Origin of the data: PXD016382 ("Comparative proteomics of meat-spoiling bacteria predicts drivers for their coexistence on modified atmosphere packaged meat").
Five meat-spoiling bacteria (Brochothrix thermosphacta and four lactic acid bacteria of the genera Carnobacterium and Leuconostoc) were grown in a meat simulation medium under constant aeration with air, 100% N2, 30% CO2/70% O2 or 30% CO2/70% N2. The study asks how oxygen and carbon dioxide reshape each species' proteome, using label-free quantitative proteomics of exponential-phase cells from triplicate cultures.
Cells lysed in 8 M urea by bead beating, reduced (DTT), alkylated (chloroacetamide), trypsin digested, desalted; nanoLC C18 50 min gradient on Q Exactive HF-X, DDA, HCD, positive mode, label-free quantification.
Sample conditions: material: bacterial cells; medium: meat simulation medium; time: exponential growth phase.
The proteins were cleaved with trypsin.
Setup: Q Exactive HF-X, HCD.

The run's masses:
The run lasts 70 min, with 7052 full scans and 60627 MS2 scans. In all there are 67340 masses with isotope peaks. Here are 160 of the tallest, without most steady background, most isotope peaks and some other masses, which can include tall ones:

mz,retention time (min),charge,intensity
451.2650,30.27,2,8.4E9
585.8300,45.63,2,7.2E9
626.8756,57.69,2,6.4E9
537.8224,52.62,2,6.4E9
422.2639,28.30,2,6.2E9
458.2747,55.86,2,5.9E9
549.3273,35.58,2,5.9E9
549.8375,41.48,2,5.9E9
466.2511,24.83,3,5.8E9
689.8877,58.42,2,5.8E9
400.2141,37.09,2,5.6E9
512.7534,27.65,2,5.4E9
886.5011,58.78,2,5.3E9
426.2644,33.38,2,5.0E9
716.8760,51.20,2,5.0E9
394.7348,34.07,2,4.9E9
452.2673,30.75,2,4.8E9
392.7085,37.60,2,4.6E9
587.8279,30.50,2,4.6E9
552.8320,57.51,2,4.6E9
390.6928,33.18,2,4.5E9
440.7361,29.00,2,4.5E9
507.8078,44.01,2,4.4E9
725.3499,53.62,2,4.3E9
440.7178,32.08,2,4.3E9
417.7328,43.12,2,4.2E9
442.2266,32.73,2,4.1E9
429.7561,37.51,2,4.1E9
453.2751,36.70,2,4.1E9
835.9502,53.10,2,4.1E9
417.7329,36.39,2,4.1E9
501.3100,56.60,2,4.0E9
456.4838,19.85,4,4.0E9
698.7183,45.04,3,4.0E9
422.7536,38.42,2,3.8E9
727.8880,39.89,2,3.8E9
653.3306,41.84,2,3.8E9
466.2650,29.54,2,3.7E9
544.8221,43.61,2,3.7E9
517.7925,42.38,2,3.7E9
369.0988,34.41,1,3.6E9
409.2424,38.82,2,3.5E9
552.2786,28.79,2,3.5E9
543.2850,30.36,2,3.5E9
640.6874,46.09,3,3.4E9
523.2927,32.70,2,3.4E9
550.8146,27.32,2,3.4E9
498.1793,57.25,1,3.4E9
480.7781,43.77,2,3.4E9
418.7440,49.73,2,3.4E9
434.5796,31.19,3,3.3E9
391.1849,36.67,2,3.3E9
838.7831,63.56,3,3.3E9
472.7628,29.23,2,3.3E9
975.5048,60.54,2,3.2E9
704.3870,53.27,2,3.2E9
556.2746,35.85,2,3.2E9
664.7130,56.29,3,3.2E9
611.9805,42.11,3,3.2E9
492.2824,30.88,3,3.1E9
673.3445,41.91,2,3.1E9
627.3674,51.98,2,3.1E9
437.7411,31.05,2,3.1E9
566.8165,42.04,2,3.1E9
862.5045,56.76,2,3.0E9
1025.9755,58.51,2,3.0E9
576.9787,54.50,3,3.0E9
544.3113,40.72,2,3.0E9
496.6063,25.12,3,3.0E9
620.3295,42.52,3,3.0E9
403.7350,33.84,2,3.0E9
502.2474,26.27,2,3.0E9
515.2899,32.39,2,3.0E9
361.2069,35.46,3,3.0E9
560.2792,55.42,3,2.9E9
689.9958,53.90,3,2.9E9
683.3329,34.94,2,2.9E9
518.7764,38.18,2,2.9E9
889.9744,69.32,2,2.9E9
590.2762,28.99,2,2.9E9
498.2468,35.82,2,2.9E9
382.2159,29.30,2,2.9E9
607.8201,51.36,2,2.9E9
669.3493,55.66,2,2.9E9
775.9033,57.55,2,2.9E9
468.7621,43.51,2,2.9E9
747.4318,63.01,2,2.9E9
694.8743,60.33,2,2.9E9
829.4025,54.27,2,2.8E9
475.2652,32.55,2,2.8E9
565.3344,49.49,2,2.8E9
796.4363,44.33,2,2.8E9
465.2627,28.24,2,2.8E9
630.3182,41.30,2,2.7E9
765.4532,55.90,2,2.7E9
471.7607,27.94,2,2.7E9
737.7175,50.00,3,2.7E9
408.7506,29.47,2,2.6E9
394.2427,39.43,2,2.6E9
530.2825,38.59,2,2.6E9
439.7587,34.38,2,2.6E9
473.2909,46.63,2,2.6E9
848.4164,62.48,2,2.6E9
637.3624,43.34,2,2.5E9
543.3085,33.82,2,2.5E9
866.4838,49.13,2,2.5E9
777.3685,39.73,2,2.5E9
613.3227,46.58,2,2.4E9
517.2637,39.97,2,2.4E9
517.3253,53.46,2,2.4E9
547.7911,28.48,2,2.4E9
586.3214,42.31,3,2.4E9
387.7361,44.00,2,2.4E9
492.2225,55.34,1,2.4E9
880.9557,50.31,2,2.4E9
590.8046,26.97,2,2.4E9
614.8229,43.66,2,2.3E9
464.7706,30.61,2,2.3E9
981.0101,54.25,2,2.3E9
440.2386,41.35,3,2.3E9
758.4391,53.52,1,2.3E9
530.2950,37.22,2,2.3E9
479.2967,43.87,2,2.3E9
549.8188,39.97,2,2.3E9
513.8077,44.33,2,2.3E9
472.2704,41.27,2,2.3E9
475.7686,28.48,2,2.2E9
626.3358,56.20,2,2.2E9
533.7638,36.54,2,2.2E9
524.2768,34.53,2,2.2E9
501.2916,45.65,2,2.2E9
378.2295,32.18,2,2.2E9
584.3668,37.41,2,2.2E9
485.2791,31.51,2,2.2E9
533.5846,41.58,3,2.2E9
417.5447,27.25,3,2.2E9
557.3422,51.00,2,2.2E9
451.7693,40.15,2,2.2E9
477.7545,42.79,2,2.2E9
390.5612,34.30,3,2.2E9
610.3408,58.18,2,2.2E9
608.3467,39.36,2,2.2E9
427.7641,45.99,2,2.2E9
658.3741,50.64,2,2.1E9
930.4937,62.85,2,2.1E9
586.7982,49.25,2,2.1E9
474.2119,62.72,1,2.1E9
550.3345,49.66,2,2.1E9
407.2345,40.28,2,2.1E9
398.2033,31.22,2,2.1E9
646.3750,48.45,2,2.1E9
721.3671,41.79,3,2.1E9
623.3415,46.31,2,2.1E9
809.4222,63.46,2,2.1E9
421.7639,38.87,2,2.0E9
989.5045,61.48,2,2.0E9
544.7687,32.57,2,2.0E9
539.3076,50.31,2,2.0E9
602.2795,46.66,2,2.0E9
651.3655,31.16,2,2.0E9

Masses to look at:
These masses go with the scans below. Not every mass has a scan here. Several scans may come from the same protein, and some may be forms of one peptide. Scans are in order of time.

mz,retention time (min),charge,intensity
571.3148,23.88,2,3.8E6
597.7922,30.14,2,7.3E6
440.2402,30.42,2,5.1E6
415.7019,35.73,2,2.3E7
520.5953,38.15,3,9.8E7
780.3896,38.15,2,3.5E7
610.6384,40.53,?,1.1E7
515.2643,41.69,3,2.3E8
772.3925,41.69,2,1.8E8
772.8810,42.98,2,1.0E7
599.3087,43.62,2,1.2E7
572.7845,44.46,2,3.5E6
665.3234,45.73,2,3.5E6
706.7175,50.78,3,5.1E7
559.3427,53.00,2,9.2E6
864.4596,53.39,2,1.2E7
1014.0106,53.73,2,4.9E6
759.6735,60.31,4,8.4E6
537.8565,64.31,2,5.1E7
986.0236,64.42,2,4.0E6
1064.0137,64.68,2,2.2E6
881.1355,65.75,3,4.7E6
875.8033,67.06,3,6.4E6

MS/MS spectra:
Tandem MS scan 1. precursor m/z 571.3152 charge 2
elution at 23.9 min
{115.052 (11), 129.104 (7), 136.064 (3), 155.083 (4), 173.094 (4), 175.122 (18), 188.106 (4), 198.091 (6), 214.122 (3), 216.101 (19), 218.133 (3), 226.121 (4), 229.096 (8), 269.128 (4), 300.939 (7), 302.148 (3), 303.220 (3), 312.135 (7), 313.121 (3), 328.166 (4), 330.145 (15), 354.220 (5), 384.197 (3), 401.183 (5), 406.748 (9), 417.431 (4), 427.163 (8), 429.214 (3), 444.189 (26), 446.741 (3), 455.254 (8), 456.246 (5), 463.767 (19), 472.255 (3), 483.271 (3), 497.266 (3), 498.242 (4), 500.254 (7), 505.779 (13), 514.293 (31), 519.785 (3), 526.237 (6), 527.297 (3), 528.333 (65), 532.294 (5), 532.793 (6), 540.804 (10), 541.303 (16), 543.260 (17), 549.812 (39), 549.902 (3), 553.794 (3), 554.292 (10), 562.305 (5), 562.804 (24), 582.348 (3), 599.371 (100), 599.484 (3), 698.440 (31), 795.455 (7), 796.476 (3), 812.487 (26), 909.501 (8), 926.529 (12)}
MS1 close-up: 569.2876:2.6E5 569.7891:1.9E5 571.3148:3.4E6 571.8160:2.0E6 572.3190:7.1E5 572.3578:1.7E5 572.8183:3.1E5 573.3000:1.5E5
Proposed peptide: [+43.0058]-ATNNVAPQKR 85% / another sequence or form 15%
Fragment matches: 175.122: y1 | 303.220: y2 | 528.333: y4 | 599.371: y5 | 698.440: y6 | 812.487: y7 | 406.748: y7++ | 926.529: y8 | 463.767: y8++ | 514.293: y9++ | 115.052: b1 | 216.101: b2 | 330.145: b3 | 444.189: b4 | 543.260: b5 | 582.348: y5-NH3 | 795.455: y7-NH3 | 909.501: y8-NH3 | 455.254: y8-NH3++ | 505.779: y9-NH3++ | 198.091: b2-H2O | 312.135: b3-H2O | 313.121: b3-NH3 | 427.163: b4-NH3 | 526.237: b5-NH3 | 188.106: a2 | 302.148: a3 | 562.305: precursor-H2O++ | 562.804: precursor-NH3++ | 214.122: internal NV | 226.121: internal PQ | 229.096: internal NN | 328.166: internal NNV | 354.220: internal PQK | 429.214: internal TNNV

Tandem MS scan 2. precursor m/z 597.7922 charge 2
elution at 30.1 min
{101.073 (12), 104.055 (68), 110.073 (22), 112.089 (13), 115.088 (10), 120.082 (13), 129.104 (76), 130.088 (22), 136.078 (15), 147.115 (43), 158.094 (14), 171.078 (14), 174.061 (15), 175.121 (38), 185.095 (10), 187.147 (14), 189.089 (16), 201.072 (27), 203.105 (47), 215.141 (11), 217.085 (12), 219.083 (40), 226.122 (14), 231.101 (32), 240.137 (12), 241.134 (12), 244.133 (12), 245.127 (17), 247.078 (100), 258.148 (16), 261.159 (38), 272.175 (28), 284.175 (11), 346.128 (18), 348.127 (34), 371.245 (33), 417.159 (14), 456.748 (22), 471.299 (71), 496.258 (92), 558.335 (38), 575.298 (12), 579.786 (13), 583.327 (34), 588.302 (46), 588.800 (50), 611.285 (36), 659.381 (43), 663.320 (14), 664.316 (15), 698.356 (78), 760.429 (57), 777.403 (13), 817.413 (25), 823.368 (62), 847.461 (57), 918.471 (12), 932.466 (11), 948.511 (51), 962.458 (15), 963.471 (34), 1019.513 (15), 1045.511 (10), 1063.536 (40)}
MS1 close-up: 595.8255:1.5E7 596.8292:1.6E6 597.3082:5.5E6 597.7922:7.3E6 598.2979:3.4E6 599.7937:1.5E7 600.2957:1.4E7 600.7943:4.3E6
Proposed peptide: MDTSTTSPINK 99%
Fragment matches: 147.115: y1 | 261.159: y2 | 471.299: y4 | 558.335: y5 | 659.381: y6 | 760.429: y7 | 847.461: y8 | 948.511: y9 | 1063.536: y10 | 247.078: b2 | 348.127: b3 | 129.104: y1-H2O | 130.088: y1-NH3 | 244.133: y2-NH3 | 219.083: a2 | 104.055: imm. M
Probably mixed in: LTRPDDFSSR/2 at m/z 597.31, with 175.121: y1 | 215.141: b2 | 371.245: b3 | 496.258: y4 | 583.327: b5 | 611.285: y5 | 698.356: b6 | 823.368: y7

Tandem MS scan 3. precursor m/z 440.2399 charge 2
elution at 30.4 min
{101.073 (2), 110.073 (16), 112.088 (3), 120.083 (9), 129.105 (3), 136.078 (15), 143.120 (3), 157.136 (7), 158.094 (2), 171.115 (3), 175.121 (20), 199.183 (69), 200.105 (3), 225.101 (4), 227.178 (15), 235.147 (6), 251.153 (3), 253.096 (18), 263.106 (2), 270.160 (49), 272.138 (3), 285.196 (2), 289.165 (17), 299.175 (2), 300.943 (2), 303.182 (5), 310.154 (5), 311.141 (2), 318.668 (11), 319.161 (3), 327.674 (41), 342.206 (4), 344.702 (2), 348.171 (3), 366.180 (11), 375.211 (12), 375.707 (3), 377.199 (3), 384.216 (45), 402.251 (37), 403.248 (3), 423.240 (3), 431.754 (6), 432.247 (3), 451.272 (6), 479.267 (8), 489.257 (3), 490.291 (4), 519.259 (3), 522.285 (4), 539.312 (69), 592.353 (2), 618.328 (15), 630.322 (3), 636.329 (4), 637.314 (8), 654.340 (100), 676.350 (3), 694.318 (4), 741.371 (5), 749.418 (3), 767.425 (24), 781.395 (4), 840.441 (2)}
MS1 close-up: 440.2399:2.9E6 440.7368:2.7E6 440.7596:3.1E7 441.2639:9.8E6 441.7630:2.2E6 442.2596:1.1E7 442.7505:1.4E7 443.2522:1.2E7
Proposed peptide: unassigned

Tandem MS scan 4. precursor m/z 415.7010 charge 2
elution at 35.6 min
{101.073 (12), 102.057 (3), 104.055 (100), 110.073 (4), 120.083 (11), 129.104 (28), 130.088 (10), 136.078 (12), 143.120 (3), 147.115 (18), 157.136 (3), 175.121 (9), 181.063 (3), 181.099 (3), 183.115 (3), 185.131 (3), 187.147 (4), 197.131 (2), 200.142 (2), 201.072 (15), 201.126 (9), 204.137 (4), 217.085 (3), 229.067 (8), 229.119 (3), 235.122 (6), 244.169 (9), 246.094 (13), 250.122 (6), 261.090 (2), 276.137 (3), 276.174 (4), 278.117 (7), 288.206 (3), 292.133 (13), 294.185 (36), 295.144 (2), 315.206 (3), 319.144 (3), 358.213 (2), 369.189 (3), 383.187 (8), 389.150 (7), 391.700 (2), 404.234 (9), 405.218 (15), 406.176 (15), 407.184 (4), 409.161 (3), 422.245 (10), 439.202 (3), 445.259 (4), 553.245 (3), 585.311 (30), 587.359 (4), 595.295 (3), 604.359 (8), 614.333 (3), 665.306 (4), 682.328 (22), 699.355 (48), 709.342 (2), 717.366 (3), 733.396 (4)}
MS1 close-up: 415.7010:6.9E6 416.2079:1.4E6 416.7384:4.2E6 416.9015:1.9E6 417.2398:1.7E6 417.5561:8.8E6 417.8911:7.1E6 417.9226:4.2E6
Proposed peptide: MGGYGAFK 98%
Fragment matches: 147.115: y1 | 294.185: y2 | 422.245: y4 | 585.311: y5 | 699.355: y7 | 246.094: b3 | 409.161: b4 | 129.104: y1-H2O | 130.088: y1-NH3 | 276.174: y2-H2O | 404.234: y4-H2O | 405.218: y4-NH3 | 682.328: y7-NH3 | 276.137: internal GAF | 278.117: internal GGY | 292.133: internal YGA | 439.202: internal YGAF | 104.055: imm. M | 120.083: imm. F | 136.078: imm. Y

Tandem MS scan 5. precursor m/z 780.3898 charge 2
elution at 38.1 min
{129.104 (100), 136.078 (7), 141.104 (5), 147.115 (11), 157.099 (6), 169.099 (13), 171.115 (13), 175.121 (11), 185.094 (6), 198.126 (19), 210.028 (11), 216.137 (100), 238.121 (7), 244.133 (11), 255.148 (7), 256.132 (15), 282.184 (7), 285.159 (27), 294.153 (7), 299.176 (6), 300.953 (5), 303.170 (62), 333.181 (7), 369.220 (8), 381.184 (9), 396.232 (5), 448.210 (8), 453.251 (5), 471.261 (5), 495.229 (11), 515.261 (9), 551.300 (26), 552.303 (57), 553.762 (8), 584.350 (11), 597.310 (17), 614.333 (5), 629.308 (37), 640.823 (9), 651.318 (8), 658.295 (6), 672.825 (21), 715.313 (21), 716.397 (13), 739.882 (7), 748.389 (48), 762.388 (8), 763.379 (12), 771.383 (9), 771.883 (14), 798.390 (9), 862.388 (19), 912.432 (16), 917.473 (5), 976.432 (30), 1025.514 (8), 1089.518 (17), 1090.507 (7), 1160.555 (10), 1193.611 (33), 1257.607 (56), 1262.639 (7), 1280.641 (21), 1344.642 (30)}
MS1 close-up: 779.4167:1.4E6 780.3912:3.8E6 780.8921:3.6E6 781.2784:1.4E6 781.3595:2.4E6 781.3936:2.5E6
Proposed peptide: SKSPALNFGYNSM[+15.9949]K 99%
Fragment matches: 147.115: y1 | 294.153: y2 | 381.184: y3 | 495.229: y4 | 658.295: y5 | 715.313: y6 | 862.388: y7 | 976.432: y8 | 1089.518: y9 | 1160.555: y10 | 1257.607: y11 | 629.308: y11++ | 1344.642: y12 | 672.825: y12++ | 216.137: b2 | 303.170: b3 | 471.261: b5 | 584.350: b6 | 129.104: y1-H2O | 651.318: y6-CH4SO | 798.390: y7-CH4SO | 912.432: y8-CH4SO | 1025.514: y9-CH4SO | 1193.611: y11-CH4SO | 597.310: y11-CH4SO++ | 1280.641: y12-CH4SO | 640.823: y12-CH4SO++ | 198.126: b2-H2O | 285.159: b3-H2O | 453.251: b5-H2O | 748.389: precursor-CH4SO++ | 771.383: precursor-H2O++ | 771.883: precursor-NH3++ | 141.104: internal PA-CO | 157.099: internal SP-CO | 169.099: internal PA | 185.094: internal SP | 238.121: internal SPA-H2O | 256.132: internal SPA | 282.184: internal PAL | 299.176: internal ALN | 369.220: internal SPAL | 396.232: internal PALN | 136.078: imm. Y

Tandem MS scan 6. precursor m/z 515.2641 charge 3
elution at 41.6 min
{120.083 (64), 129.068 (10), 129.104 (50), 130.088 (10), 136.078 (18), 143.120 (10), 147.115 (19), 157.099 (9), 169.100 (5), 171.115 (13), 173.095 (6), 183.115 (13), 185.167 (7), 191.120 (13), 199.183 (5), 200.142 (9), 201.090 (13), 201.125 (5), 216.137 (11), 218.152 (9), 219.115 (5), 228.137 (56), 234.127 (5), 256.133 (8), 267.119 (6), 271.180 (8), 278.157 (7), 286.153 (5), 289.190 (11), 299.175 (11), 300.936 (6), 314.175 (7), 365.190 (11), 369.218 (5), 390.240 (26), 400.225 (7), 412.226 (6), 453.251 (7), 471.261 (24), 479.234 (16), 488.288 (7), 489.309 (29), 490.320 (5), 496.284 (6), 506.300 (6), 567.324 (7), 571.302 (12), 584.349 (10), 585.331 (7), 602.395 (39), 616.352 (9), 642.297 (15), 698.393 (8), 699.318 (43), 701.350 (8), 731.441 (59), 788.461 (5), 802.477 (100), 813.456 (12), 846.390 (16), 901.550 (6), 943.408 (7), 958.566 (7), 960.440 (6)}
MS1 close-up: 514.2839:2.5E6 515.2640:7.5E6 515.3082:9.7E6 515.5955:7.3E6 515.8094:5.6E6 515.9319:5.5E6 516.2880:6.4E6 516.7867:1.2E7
Relative to scan 5, the neutral mass is about 15.99 Da lighter. Recurring here: scan 5's b2, b5, b6 and y1. Moved by the same mass: scan 5's y2 to 278.157, y3 to 365.190, y4 to 479.234, y5 to 642.297, y6 to 699.318.
Proposed peptide: SKSPALNFGYNSMK 99%
Fragment matches: 147.115: y1 | 278.157: y2 | 365.190: y3 | 479.234: y4 | 642.297: y5 | 699.318: y6 | 846.390: y7 | 960.440: y8 | 216.137: b2 | 400.225: b4 | 471.261: b5 | 584.349: b6 | 698.393: b7 | 129.104: y1-H2O | 130.088: y1-NH3 | 943.408: y8-NH3 | 453.251: b5-H2O | 567.324: b6-NH3 | 256.133: internal SPA | 369.218: internal SPAL | 120.083: imm. F | 136.078: imm. Y
Probably mixed in: AGVAEIVTAAK/2 at m/z 515.31, with 129.068: b2 | 218.152: y2 | 228.137: b3 | 289.190: y3 | 299.175: b4 | 390.240: y4 | 489.309: y5 | 602.395: y6 | 731.441: y7 | 802.477: y8 | 901.550: y9 | 958.566: y10

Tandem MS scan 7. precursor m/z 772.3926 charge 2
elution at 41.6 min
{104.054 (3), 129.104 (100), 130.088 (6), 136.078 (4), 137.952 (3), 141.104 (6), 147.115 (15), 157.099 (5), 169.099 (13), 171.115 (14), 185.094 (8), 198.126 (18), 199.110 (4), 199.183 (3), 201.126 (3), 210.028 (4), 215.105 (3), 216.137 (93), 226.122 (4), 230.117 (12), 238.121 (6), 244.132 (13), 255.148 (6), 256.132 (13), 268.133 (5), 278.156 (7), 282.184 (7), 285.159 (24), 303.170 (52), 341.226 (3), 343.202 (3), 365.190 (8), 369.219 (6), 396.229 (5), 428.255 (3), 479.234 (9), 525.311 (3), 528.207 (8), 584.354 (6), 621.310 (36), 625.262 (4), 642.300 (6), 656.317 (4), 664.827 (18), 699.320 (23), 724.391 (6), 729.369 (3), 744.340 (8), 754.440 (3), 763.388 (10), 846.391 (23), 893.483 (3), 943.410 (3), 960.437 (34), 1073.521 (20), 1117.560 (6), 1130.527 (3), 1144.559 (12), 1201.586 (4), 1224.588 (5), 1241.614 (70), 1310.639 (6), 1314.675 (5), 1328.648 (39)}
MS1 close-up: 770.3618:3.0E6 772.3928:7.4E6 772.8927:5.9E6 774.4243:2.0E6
Same neutral mass as scan 6, in a different charge state and at about the same time. Shared peaks include scan 6's y1, y2, y3, y4, y5, y6, y7 and y8.
Proposed peptide: SKSPALNFGYNSMK 99%
Fragment matches: 147.115: y1 | 278.156: y2 | 365.190: y3 | 479.234: y4 | 642.300: y5 | 699.320: y6 | 846.391: y7 | 960.437: y8 | 1073.521: y9 | 1144.559: y10 | 1241.614: y11 | 621.310: y11++ | 1328.648: y12 | 664.827: y12++ | 216.137: b2 | 303.170: b3 | 129.104: y1-H2O | 130.088: y1-NH3 | 943.410: y8-NH3 | 1224.588: y11-NH3 | 1310.639: y12-H2O | 656.317: y12-NH3++ | 198.126: b2-H2O | 199.110: b2-NH3 | 285.159: b3-H2O | 763.388: precursor-H2O++ | 141.104: internal PA-CO | 157.099: internal SP-CO | 169.099: internal PA | 185.094: internal SP | 238.121: internal SPA-H2O | 256.132: internal SPA | 282.184: internal PAL | 369.219: internal SPAL | 396.229: internal PALN | 104.054: imm. M | 136.078: imm. Y

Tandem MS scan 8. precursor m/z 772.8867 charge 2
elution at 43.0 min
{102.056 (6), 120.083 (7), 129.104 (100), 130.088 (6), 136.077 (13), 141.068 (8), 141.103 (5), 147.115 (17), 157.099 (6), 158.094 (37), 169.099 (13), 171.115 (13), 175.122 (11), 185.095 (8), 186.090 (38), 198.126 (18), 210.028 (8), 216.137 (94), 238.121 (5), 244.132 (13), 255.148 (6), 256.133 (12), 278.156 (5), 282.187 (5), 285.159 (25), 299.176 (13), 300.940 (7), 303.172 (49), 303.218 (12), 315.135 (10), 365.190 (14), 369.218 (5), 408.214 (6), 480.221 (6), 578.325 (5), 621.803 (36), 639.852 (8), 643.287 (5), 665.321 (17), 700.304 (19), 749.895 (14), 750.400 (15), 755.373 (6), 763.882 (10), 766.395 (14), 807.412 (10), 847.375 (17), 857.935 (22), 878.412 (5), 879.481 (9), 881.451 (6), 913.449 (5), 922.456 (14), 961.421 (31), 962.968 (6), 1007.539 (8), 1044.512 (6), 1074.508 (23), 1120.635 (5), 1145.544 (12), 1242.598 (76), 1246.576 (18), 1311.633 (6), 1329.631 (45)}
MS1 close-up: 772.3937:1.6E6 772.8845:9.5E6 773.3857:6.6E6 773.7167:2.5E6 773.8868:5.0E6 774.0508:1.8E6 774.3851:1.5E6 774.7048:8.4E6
Against scan 7, this peptide measures about 0.99 Da heavier. Recurring here: that scan's b2, b3, y1, y2 and y3. Shifted by that mass: scan 7's y4 to 480.221, y5 to 643.287, y6 to 700.304, y7 to 847.375, y8 to 961.421.
Proposed peptide: SKSPALNFGYN[+0.9840]SMK 99%
Fragment matches: 147.115: y1 | 278.156: y2 | 365.190: y3 | 480.221: y4 | 643.287: y5 | 700.304: y6 | 847.375: y7 | 961.421: y8 | 1074.508: y9 | 1145.544: y10 | 1242.598: y11 | 621.803: y11++ | 1329.631: y12 | 665.321: y12++ | 216.137: b2 | 303.172: b3 | 129.104: y1-H2O | 130.088: y1-NH3 | 198.126: b2-H2O | 285.159: b3-H2O | 763.882: precursor-H2O++ | 141.103: internal PA-CO | 157.099: internal SP-CO | 169.099: internal PA | 185.095: internal SP | 238.121: internal SPA-H2O | 256.133: internal SPA | 282.187: internal PAL | 299.176: internal ALN | 369.218: internal SPAL | 120.083: imm. F | 136.077: imm. Y

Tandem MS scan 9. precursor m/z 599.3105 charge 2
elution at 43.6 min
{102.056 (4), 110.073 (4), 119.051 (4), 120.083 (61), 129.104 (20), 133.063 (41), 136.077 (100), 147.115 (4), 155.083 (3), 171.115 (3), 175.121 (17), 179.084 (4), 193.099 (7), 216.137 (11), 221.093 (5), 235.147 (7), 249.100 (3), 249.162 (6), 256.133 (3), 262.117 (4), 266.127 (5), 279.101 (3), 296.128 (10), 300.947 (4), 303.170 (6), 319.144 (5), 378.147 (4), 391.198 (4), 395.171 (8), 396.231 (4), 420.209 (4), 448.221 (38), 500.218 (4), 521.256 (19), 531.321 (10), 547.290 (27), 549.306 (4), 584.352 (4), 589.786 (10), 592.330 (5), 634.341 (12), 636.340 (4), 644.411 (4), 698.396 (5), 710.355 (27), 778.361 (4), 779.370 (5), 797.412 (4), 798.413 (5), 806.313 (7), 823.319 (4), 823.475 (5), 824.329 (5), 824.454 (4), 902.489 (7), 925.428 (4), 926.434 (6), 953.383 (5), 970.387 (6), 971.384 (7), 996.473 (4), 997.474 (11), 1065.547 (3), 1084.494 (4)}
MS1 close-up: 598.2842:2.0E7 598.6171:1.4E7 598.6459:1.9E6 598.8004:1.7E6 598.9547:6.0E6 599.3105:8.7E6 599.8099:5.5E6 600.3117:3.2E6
Against scan 6, the neutral mass is about 346.16 Da lighter. Shared peaks include scan 6's b2, b6 and b7. Shifted by that mass: that scan's y5 to 296.128 (y2 here), y7 to 500.218 (y4 here).
Proposed peptide: SKSPALNFGYN 90%
Fragment matches: 133.063: y1 | 296.128: y2 | 500.218: y4 | 216.137: b2 | 303.170: b3 | 584.352: b6 | 698.396: b7 | 902.489: b9 | 1065.547: b10 | 279.101: y2-NH3 | 256.133: internal SPA | 319.144: internal NFG | 396.231: internal PALN | 120.083: imm. F | 136.077: imm. Y

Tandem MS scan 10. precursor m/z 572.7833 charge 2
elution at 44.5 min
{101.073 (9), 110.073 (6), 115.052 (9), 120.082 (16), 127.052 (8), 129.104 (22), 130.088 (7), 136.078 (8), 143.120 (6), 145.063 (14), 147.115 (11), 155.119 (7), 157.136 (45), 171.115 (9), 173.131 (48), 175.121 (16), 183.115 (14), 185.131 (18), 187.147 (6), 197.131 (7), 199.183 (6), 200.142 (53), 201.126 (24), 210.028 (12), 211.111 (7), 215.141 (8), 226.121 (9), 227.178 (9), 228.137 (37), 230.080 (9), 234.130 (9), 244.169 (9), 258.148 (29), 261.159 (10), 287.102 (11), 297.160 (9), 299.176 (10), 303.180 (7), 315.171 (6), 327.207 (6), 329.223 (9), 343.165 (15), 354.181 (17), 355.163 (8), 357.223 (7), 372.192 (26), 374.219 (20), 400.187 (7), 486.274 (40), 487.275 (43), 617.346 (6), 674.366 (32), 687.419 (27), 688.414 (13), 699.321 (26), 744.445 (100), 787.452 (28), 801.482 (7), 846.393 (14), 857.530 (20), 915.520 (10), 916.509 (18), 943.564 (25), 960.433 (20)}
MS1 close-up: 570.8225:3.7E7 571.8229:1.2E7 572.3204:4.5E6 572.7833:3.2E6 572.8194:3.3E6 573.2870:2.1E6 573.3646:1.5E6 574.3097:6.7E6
Relative to scan 6, this peptide measures about 399.22 Da lighter. Shared peaks include that scan's y1, y6, y7 and y8. Shifted by that mass: scan 6's b6 to 185.131 (b2 here), b7 to 299.176 (b3 here).
Proposed peptide: ALNFGYNSMK 70% / another sequence or form 30%
Fragment matches: 147.115: y1 | 699.321: y6 | 846.393: y7 | 960.433: y8 | 185.131: b2 | 299.176: b3 | 129.104: y1-H2O | 130.088: y1-NH3 | 157.136: a2 | 120.082: imm. F | 136.078: imm. Y

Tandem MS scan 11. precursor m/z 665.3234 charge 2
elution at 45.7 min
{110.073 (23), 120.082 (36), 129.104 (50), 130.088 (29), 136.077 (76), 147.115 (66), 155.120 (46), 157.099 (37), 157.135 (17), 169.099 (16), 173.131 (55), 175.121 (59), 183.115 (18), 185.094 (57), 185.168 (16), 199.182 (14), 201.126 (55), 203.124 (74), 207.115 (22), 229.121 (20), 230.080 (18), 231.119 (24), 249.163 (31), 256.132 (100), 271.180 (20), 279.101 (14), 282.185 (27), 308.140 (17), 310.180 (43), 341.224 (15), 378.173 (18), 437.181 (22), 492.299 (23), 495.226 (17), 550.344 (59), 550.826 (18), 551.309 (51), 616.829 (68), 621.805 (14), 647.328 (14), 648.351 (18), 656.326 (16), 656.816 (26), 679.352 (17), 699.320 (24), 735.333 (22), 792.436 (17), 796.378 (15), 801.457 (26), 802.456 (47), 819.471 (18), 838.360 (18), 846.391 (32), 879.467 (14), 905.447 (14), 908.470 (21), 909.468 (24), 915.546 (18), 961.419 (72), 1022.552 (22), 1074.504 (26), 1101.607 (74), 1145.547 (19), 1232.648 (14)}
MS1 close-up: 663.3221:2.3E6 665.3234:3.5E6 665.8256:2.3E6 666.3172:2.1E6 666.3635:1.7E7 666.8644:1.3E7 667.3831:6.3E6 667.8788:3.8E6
Against scan 8, this peptide measures about 215.13 Da lighter. Recurring here: scan 8's y1, y8, y9, y10 and y11++.
Proposed peptide: SPALN[+0.9840]FGYNSMK 99%
Fragment matches: 147.115: y1 | 699.320: y6 | 846.391: y7 | 961.419: y8 | 1074.504: y9 | 1145.547: y10 | 621.805: y11++ | 185.094: b2 | 256.132: b3 | 129.104: y1-H2O | 130.088: y1-NH3 | 157.099: a2 | 282.185: internal PAL | 120.082: imm. F | 136.077: imm. Y

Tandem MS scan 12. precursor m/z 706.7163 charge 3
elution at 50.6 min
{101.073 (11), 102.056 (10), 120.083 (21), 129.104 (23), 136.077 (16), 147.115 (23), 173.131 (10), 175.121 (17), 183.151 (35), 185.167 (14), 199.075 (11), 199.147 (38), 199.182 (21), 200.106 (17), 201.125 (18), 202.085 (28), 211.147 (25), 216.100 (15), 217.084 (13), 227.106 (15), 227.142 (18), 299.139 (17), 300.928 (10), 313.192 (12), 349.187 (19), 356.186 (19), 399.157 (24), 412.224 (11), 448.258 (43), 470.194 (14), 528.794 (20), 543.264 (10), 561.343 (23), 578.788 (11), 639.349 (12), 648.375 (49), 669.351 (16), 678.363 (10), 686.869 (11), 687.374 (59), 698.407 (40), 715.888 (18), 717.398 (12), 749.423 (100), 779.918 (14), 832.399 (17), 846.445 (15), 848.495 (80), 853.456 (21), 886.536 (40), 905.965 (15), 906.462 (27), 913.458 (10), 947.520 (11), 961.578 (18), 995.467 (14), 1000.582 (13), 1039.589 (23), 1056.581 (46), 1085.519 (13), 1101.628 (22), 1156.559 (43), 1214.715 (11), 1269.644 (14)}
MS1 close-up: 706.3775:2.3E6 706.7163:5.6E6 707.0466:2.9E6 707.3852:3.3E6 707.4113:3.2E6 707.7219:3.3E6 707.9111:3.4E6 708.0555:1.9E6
Proposed peptide: no reliable match

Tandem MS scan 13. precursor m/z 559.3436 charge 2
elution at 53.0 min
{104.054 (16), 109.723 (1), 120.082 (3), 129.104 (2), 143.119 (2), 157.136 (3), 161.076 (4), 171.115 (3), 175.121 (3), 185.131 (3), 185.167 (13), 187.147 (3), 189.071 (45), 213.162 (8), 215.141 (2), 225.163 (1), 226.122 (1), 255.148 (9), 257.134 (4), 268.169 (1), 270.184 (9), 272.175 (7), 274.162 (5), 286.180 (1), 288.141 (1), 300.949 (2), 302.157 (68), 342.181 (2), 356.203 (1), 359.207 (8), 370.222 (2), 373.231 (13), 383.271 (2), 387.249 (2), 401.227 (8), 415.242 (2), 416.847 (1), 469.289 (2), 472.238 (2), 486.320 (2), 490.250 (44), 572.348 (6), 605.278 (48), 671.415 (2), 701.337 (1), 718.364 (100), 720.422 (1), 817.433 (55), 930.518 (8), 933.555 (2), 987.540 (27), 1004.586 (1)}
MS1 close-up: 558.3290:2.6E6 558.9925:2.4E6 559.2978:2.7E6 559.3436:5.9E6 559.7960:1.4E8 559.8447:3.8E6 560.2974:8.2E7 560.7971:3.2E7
Proposed peptide: IATLFPQISK 90%
Fragment matches: 572.348: y5 | 933.555: y8 | 1004.586: y9 | 185.131: b2 | 286.180: b3 | 129.104: y1-H2O | 268.169: b3-H2O | 157.136: a2 | 120.082: imm. F
Probably mixed in: MGLVLDMSPR/2 at m/z 559.79, with 175.121: y1 | 189.071: b2 | 272.175: y2 | 302.157: b3 | 359.207: y3 | 401.227: b4 | 490.250: y4 | 605.278: y5 | 718.364: y6 | 817.433: y7 | 930.518: y8 | 987.540: y9

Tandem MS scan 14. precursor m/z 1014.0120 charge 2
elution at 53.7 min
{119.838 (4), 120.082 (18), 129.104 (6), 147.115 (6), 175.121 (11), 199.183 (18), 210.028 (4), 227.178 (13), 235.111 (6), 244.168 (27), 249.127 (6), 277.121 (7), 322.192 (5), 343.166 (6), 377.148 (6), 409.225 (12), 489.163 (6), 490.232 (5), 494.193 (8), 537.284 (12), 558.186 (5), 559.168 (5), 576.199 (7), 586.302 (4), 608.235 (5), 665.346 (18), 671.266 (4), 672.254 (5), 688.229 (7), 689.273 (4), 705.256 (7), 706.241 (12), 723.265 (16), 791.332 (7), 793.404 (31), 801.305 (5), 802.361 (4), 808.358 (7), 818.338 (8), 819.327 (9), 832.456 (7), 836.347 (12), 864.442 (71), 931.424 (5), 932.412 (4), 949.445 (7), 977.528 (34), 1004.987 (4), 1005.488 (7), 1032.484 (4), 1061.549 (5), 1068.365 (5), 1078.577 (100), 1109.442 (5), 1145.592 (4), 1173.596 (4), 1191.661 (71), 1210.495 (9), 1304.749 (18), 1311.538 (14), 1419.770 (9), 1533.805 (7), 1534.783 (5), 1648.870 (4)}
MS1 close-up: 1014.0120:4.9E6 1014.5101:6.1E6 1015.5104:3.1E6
Proposed peptide: FSGSDNDIITLAQQQSFR 99%
Fragment matches: 175.121: y1 | 322.192: y2 | 409.225: y3 | 537.284: y4 | 665.346: y5 | 793.404: y6 | 864.442: y7 | 977.528: y8 | 1078.577: y9 | 1191.661: y10 | 1304.749: y11 | 1419.770: y12 | 235.111: b2 | 494.193: b5 | 608.235: b6 | 723.265: b7 | 836.347: b8 | 949.445: b9 | 1061.549: y9-NH3 | 705.256: b7-H2O | 706.241: b7-NH3 | 818.338: b8-H2O | 819.327: b8-NH3 | 931.424: b9-H2O | 932.412: b9-NH3 | 1032.484: b10-H2O | 808.358: a8 | 1005.488: precursor-NH3++ | 199.183: internal II-CO | 227.178: internal II | 343.166: internal NDI | 120.082: imm. F

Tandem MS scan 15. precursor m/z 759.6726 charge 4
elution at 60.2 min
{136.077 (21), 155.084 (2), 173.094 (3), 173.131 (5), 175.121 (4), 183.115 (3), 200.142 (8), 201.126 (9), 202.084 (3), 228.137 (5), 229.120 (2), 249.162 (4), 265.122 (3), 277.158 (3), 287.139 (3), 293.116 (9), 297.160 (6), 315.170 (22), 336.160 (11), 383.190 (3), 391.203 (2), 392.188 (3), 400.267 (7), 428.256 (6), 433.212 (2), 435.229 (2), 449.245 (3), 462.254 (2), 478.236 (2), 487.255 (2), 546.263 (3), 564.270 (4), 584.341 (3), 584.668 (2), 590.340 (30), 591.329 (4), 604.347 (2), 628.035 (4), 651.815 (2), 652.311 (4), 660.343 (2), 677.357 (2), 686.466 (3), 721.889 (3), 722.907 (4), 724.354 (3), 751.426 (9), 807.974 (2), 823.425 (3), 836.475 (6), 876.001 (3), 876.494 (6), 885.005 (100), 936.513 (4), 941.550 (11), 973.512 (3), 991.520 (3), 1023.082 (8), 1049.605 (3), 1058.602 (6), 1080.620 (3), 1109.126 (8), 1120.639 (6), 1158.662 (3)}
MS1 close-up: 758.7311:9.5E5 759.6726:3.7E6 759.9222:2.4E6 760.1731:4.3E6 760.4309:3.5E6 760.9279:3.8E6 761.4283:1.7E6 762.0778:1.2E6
Proposed peptide: LSNLYEVTAYIPGIGHNLQEHSVVLIR 99%
Fragment matches: 175.121: y1 | 686.466: y6 | 1080.620: y9 | 722.907: y12++ | 751.426: y13++ | 807.974: y14++ | 836.475: y15++ | 885.005: y16++ | 590.340: y16+++ | 941.550: y17++ | 628.035: y17+++ | 1023.082: y18++ | 1058.602: y19++ | 1109.126: y20++ | 1158.662: y21++ | 201.126: b2 | 315.170: b3 | 428.256: b4 | 991.520: b9 | 876.001: y16-H2O++ | 876.494: y16-NH3++ | 183.115: b2-H2O | 297.160: b3-H2O | 973.512: b9-H2O | 173.131: a2 | 155.084: internal PG | 200.142: internal NL-CO | 202.084: internal SN | 228.137: internal NL | 229.120: internal EV | 249.162: internal LY-CO | 265.122: internal YE-CO | 277.158: internal LY | 293.116: internal YE | 336.160: internal TAY | 391.203: internal NLY | 392.188: internal YEV | 435.229: internal VTAY | 449.245: internal TAYI | 462.254: internal PGIGH | 478.236: internal SNLY | 136.077: imm. Y
Probably mixed in: TANIALLVYEDGIK/2 at m/z 760.43, with 173.094: b2 | 287.139: b3 | 823.425: y7 | 936.513: y8 | 1049.605: y9 | 1120.639: y10

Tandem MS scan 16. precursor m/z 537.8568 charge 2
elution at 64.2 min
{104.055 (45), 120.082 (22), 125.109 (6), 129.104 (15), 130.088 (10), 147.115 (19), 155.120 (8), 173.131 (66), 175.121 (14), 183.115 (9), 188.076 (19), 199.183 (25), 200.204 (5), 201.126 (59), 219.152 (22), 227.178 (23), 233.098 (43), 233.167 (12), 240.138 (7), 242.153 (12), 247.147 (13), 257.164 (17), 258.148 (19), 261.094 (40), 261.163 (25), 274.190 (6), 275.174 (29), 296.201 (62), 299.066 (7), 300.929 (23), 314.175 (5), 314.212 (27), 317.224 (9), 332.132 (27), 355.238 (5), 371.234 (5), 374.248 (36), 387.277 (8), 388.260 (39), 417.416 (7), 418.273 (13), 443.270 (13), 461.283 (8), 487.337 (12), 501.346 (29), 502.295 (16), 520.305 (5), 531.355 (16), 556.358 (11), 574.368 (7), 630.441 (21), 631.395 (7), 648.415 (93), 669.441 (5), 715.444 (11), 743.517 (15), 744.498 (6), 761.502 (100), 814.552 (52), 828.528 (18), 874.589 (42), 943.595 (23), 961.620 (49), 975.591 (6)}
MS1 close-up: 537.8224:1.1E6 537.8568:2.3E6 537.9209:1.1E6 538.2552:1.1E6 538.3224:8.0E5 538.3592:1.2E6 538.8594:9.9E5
Proposed peptide: LSILFLLQK 99%
Fragment matches: 147.115: y1 | 275.174: y2 | 388.260: y3 | 501.346: y4 | 648.415: y5 | 761.502: y6 | 874.589: y7 | 961.620: y8 | 201.126: b2 | 314.212: b3 | 574.368: b5 | 129.104: y1-H2O | 130.088: y1-NH3 | 257.164: y2-H2O | 258.148: y2-NH3 | 371.234: y3-NH3 | 631.395: y5-NH3 | 183.115: b2-H2O | 296.201: b3-H2O | 556.358: b5-H2O | 669.441: b6-H2O | 173.131: a2 | 199.183: internal IL-CO | 227.178: internal IL | 233.167: internal LF-CO | 242.153: internal LQ | 261.163: internal LF | 355.238: internal LLQ | 374.248: internal ILF | 461.283: internal SILF | 487.337: internal ILFL | 120.082: imm. F
Probably mixed in: MEALVLTGIK/2 at m/z 537.82, with 261.094: b2 | 317.224: y3 | 332.132: b3 | 418.273: y4 | 531.355: y5 | 743.517: y7 | 814.552: y8 | 943.595: y9

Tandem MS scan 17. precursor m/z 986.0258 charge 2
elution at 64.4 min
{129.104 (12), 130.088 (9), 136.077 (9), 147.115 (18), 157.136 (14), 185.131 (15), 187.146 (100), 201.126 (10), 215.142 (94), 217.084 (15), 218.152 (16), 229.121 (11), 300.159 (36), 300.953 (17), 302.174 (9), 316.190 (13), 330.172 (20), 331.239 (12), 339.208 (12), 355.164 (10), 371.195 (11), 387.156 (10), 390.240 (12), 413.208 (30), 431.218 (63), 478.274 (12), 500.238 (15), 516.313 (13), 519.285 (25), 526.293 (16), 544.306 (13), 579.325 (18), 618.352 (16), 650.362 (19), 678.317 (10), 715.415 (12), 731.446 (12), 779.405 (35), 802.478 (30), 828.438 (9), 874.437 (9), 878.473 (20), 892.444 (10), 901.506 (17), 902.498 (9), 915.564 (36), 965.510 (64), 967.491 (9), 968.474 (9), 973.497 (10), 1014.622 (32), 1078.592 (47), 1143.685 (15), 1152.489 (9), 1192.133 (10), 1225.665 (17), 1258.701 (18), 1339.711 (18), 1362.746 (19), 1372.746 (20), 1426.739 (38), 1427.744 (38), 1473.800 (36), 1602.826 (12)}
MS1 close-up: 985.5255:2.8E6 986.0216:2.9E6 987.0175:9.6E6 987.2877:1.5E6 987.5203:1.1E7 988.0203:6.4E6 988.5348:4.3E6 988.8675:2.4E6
Proposed peptide: unassigned

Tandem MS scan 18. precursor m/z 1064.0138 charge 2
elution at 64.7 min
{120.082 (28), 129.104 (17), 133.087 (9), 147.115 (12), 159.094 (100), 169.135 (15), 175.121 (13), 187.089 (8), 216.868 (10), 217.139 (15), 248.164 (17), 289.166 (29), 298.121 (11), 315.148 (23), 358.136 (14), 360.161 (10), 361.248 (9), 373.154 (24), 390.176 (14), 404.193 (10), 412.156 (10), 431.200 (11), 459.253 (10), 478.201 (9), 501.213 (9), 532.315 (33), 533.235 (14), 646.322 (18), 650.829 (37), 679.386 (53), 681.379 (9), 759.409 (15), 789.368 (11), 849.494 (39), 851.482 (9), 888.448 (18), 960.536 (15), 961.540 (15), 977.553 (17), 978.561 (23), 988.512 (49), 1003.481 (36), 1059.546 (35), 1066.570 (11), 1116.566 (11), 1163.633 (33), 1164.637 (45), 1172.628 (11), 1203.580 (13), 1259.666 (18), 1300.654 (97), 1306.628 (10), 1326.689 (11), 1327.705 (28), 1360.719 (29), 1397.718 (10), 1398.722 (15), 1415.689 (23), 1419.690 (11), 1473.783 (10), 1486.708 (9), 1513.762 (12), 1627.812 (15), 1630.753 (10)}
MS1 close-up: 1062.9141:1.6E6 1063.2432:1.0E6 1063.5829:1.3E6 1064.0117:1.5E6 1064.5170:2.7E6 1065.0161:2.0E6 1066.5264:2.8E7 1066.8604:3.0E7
Proposed peptide: DAWQNDAYWQGIFGNLTK 99%
Fragment matches: 147.115: y1 | 248.164: y2 | 361.248: y3 | 532.315: y5 | 679.386: y6 | 849.494: y8 | 977.553: y9 | 1163.633: y10 | 1326.689: y11 | 1397.718: y12 | 373.154: b3 | 501.213: b4 | 129.104: y1-H2O | 960.536: y9-NH3 | 120.082: imm. F | 159.094: imm. W | 961.540: y9-NH3 M+1 | 1164.637: y10 M+1 | 1398.722: y12 M+1

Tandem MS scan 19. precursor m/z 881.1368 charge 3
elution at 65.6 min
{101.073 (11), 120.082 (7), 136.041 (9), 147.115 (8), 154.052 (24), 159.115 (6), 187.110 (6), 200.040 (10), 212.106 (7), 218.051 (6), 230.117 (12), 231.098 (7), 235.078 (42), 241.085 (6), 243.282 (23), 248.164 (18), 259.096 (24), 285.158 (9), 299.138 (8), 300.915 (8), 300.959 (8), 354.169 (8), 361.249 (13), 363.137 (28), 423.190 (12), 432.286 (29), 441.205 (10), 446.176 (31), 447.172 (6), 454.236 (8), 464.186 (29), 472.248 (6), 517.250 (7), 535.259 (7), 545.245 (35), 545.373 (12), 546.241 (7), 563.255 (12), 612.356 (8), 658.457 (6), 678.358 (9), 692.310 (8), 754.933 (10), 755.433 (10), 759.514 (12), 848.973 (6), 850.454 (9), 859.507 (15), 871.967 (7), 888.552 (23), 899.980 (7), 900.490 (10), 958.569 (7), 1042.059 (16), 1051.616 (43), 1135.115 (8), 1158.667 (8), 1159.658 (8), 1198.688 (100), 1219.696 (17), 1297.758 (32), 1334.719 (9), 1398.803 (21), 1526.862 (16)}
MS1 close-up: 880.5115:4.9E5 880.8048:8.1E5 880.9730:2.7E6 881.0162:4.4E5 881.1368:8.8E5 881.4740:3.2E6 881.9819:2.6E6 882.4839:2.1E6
Proposed peptide: EELSVGNIVLALDM[+15.9949]EQSAISHQLK at M+1 90%
Fragment matches: 147.115: y1 | 612.356: y5 | 850.454: y15++ | 899.980: y16++ | 1042.059: y19++ | 1135.115: y21++ | 259.096: b2 | 241.085: b2-H2O | 354.169: b3-H2O | 441.205: b4-H2O | 231.098: a2 | 101.073: imm. Q | 900.490: y16++ M+1

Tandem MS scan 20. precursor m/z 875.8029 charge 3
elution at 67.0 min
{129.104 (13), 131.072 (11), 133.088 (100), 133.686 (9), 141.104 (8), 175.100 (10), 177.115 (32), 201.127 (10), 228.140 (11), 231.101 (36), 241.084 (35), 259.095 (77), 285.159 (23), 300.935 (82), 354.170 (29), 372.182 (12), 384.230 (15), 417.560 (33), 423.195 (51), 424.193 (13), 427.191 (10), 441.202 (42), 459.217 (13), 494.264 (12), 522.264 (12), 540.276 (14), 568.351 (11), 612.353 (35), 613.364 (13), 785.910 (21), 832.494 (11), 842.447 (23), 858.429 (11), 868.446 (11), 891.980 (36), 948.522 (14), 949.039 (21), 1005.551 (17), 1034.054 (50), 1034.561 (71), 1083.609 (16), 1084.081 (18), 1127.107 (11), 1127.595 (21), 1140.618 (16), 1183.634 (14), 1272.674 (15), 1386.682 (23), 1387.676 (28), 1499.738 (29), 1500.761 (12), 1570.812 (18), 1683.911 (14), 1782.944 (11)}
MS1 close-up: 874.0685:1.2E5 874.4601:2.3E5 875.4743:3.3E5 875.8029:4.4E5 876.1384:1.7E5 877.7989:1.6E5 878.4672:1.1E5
Proposed peptide: EELSVGNIVLALDMEQSAISHQLK at M+1 95% / EELSVGN[+0.9840]IVLALDMEQSAISHQLK 5%
Either deamidation, or the instrument picked a heavier isotope.
Fragment matches for the first candidate: 612.353: y5 | 1140.618: y10 | 1386.682: y12 | 1499.738: y13 | 1570.812: y14 | 785.910: y14++ | 1683.911: y15 | 842.447: y15++ | 1782.944: y16 | 891.980: y16++ | 948.522: y17++ | 1005.551: y18++ | 1034.054: y19++ | 1083.609: y20++ | 1127.107: y21++ | 1183.634: y22++ | 259.095: b2 | 372.182: b3 | 459.217: b4 | 129.104: y1-H2O | 241.084: b2-H2O | 354.170: b3-H2O | 441.202: b4-H2O | 540.276: b5-H2O | 231.101: a2 | 201.127: internal LS | 285.159: internal GNI | 384.230: internal VGNI | 1034.561: y19++ M+1 | 1387.676: y12 M+1

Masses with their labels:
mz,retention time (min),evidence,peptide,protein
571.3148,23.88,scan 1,[+43.0058]-ATNNVAPQKR,rpsL
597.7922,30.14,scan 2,MDTSTTSPINK,Winged helix-turn-helix transcriptional regulator (A0ABS7V3Q8)
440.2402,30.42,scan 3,unknown,-
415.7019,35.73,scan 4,MGGYGAFK,Esterase family protein (A0AB35FZA4)
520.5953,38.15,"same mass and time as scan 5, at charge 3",SKSPALNFGYNSM[+15.9949]K,rpsL
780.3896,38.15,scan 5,SKSPALNFGYNSM[+15.9949]K,rpsL
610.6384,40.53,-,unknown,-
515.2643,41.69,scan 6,SKSPALNFGYNSMK,rpsL
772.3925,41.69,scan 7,SKSPALNFGYNSMK,rpsL
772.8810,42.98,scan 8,SKSPALNFGYN[+0.9840]SMK,rpsL
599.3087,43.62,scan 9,SKSPALNFGYN,rpsL
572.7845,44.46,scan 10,ALNFGYNSMK (uncertain),"rpsL, if the peptide is right"
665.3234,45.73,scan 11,SPALN[+0.9840]FGYNSMK,rpsL
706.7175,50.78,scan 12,unknown,-
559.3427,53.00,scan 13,IATLFPQISK,Esterase family protein (A0AB35FZA4)
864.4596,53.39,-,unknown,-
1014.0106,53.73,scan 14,FSGSDNDIITLAQQQSFR,Esterase family protein (A0AB35FZA4)
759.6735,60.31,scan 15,LSNLYEVTAYIPGIGHNLQEHSVVLIR,rpsL
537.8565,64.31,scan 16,LSILFLLQK,Winged helix-turn-helix transcriptional regulator (A0ABS7V3Q8)
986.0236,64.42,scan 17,unknown,-
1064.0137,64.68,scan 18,DAWQNDAYWQGIFGNLTK,Esterase family protein (A0AB35FZA4)
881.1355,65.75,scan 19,EELSVGNIVLALDM[+15.9949]EQSAISHQLK at M+1,Winged helix-turn-helix transcriptional regulator (A0ABS7V3Q8)
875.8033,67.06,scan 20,EELSVGNIVLALDMEQSAISHQLK at M+1,Winged helix-turn-helix transcriptional regulator (A0ABS7V3Q8)

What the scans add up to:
- Scans 1, 5, 6, 7, 8, 9, 11 and 15: 5 peptides of Small ribosomal subunit protein uS12 (rpsL, A0AB35G0L6). These scans cover residues 19-32, 35-44 and 70-96 of its 137 residues. Scan 10 may belong here too.
- Scans 2, 16, 19 and 20: 3 peptides of Winged helix-turn-helix transcriptional regulator (KIJ07_04680, A0ABS7V3Q8). These scans cover residues 1-11 and 30-62 of its 104 residues.
- Scans 4, 13, 14 and 18: 4 peptides of Esterase family protein (KII88_04350, A0AB35FZA4). These scans cover residues 105-114, 126-133 and 161-196 of its 267 residues.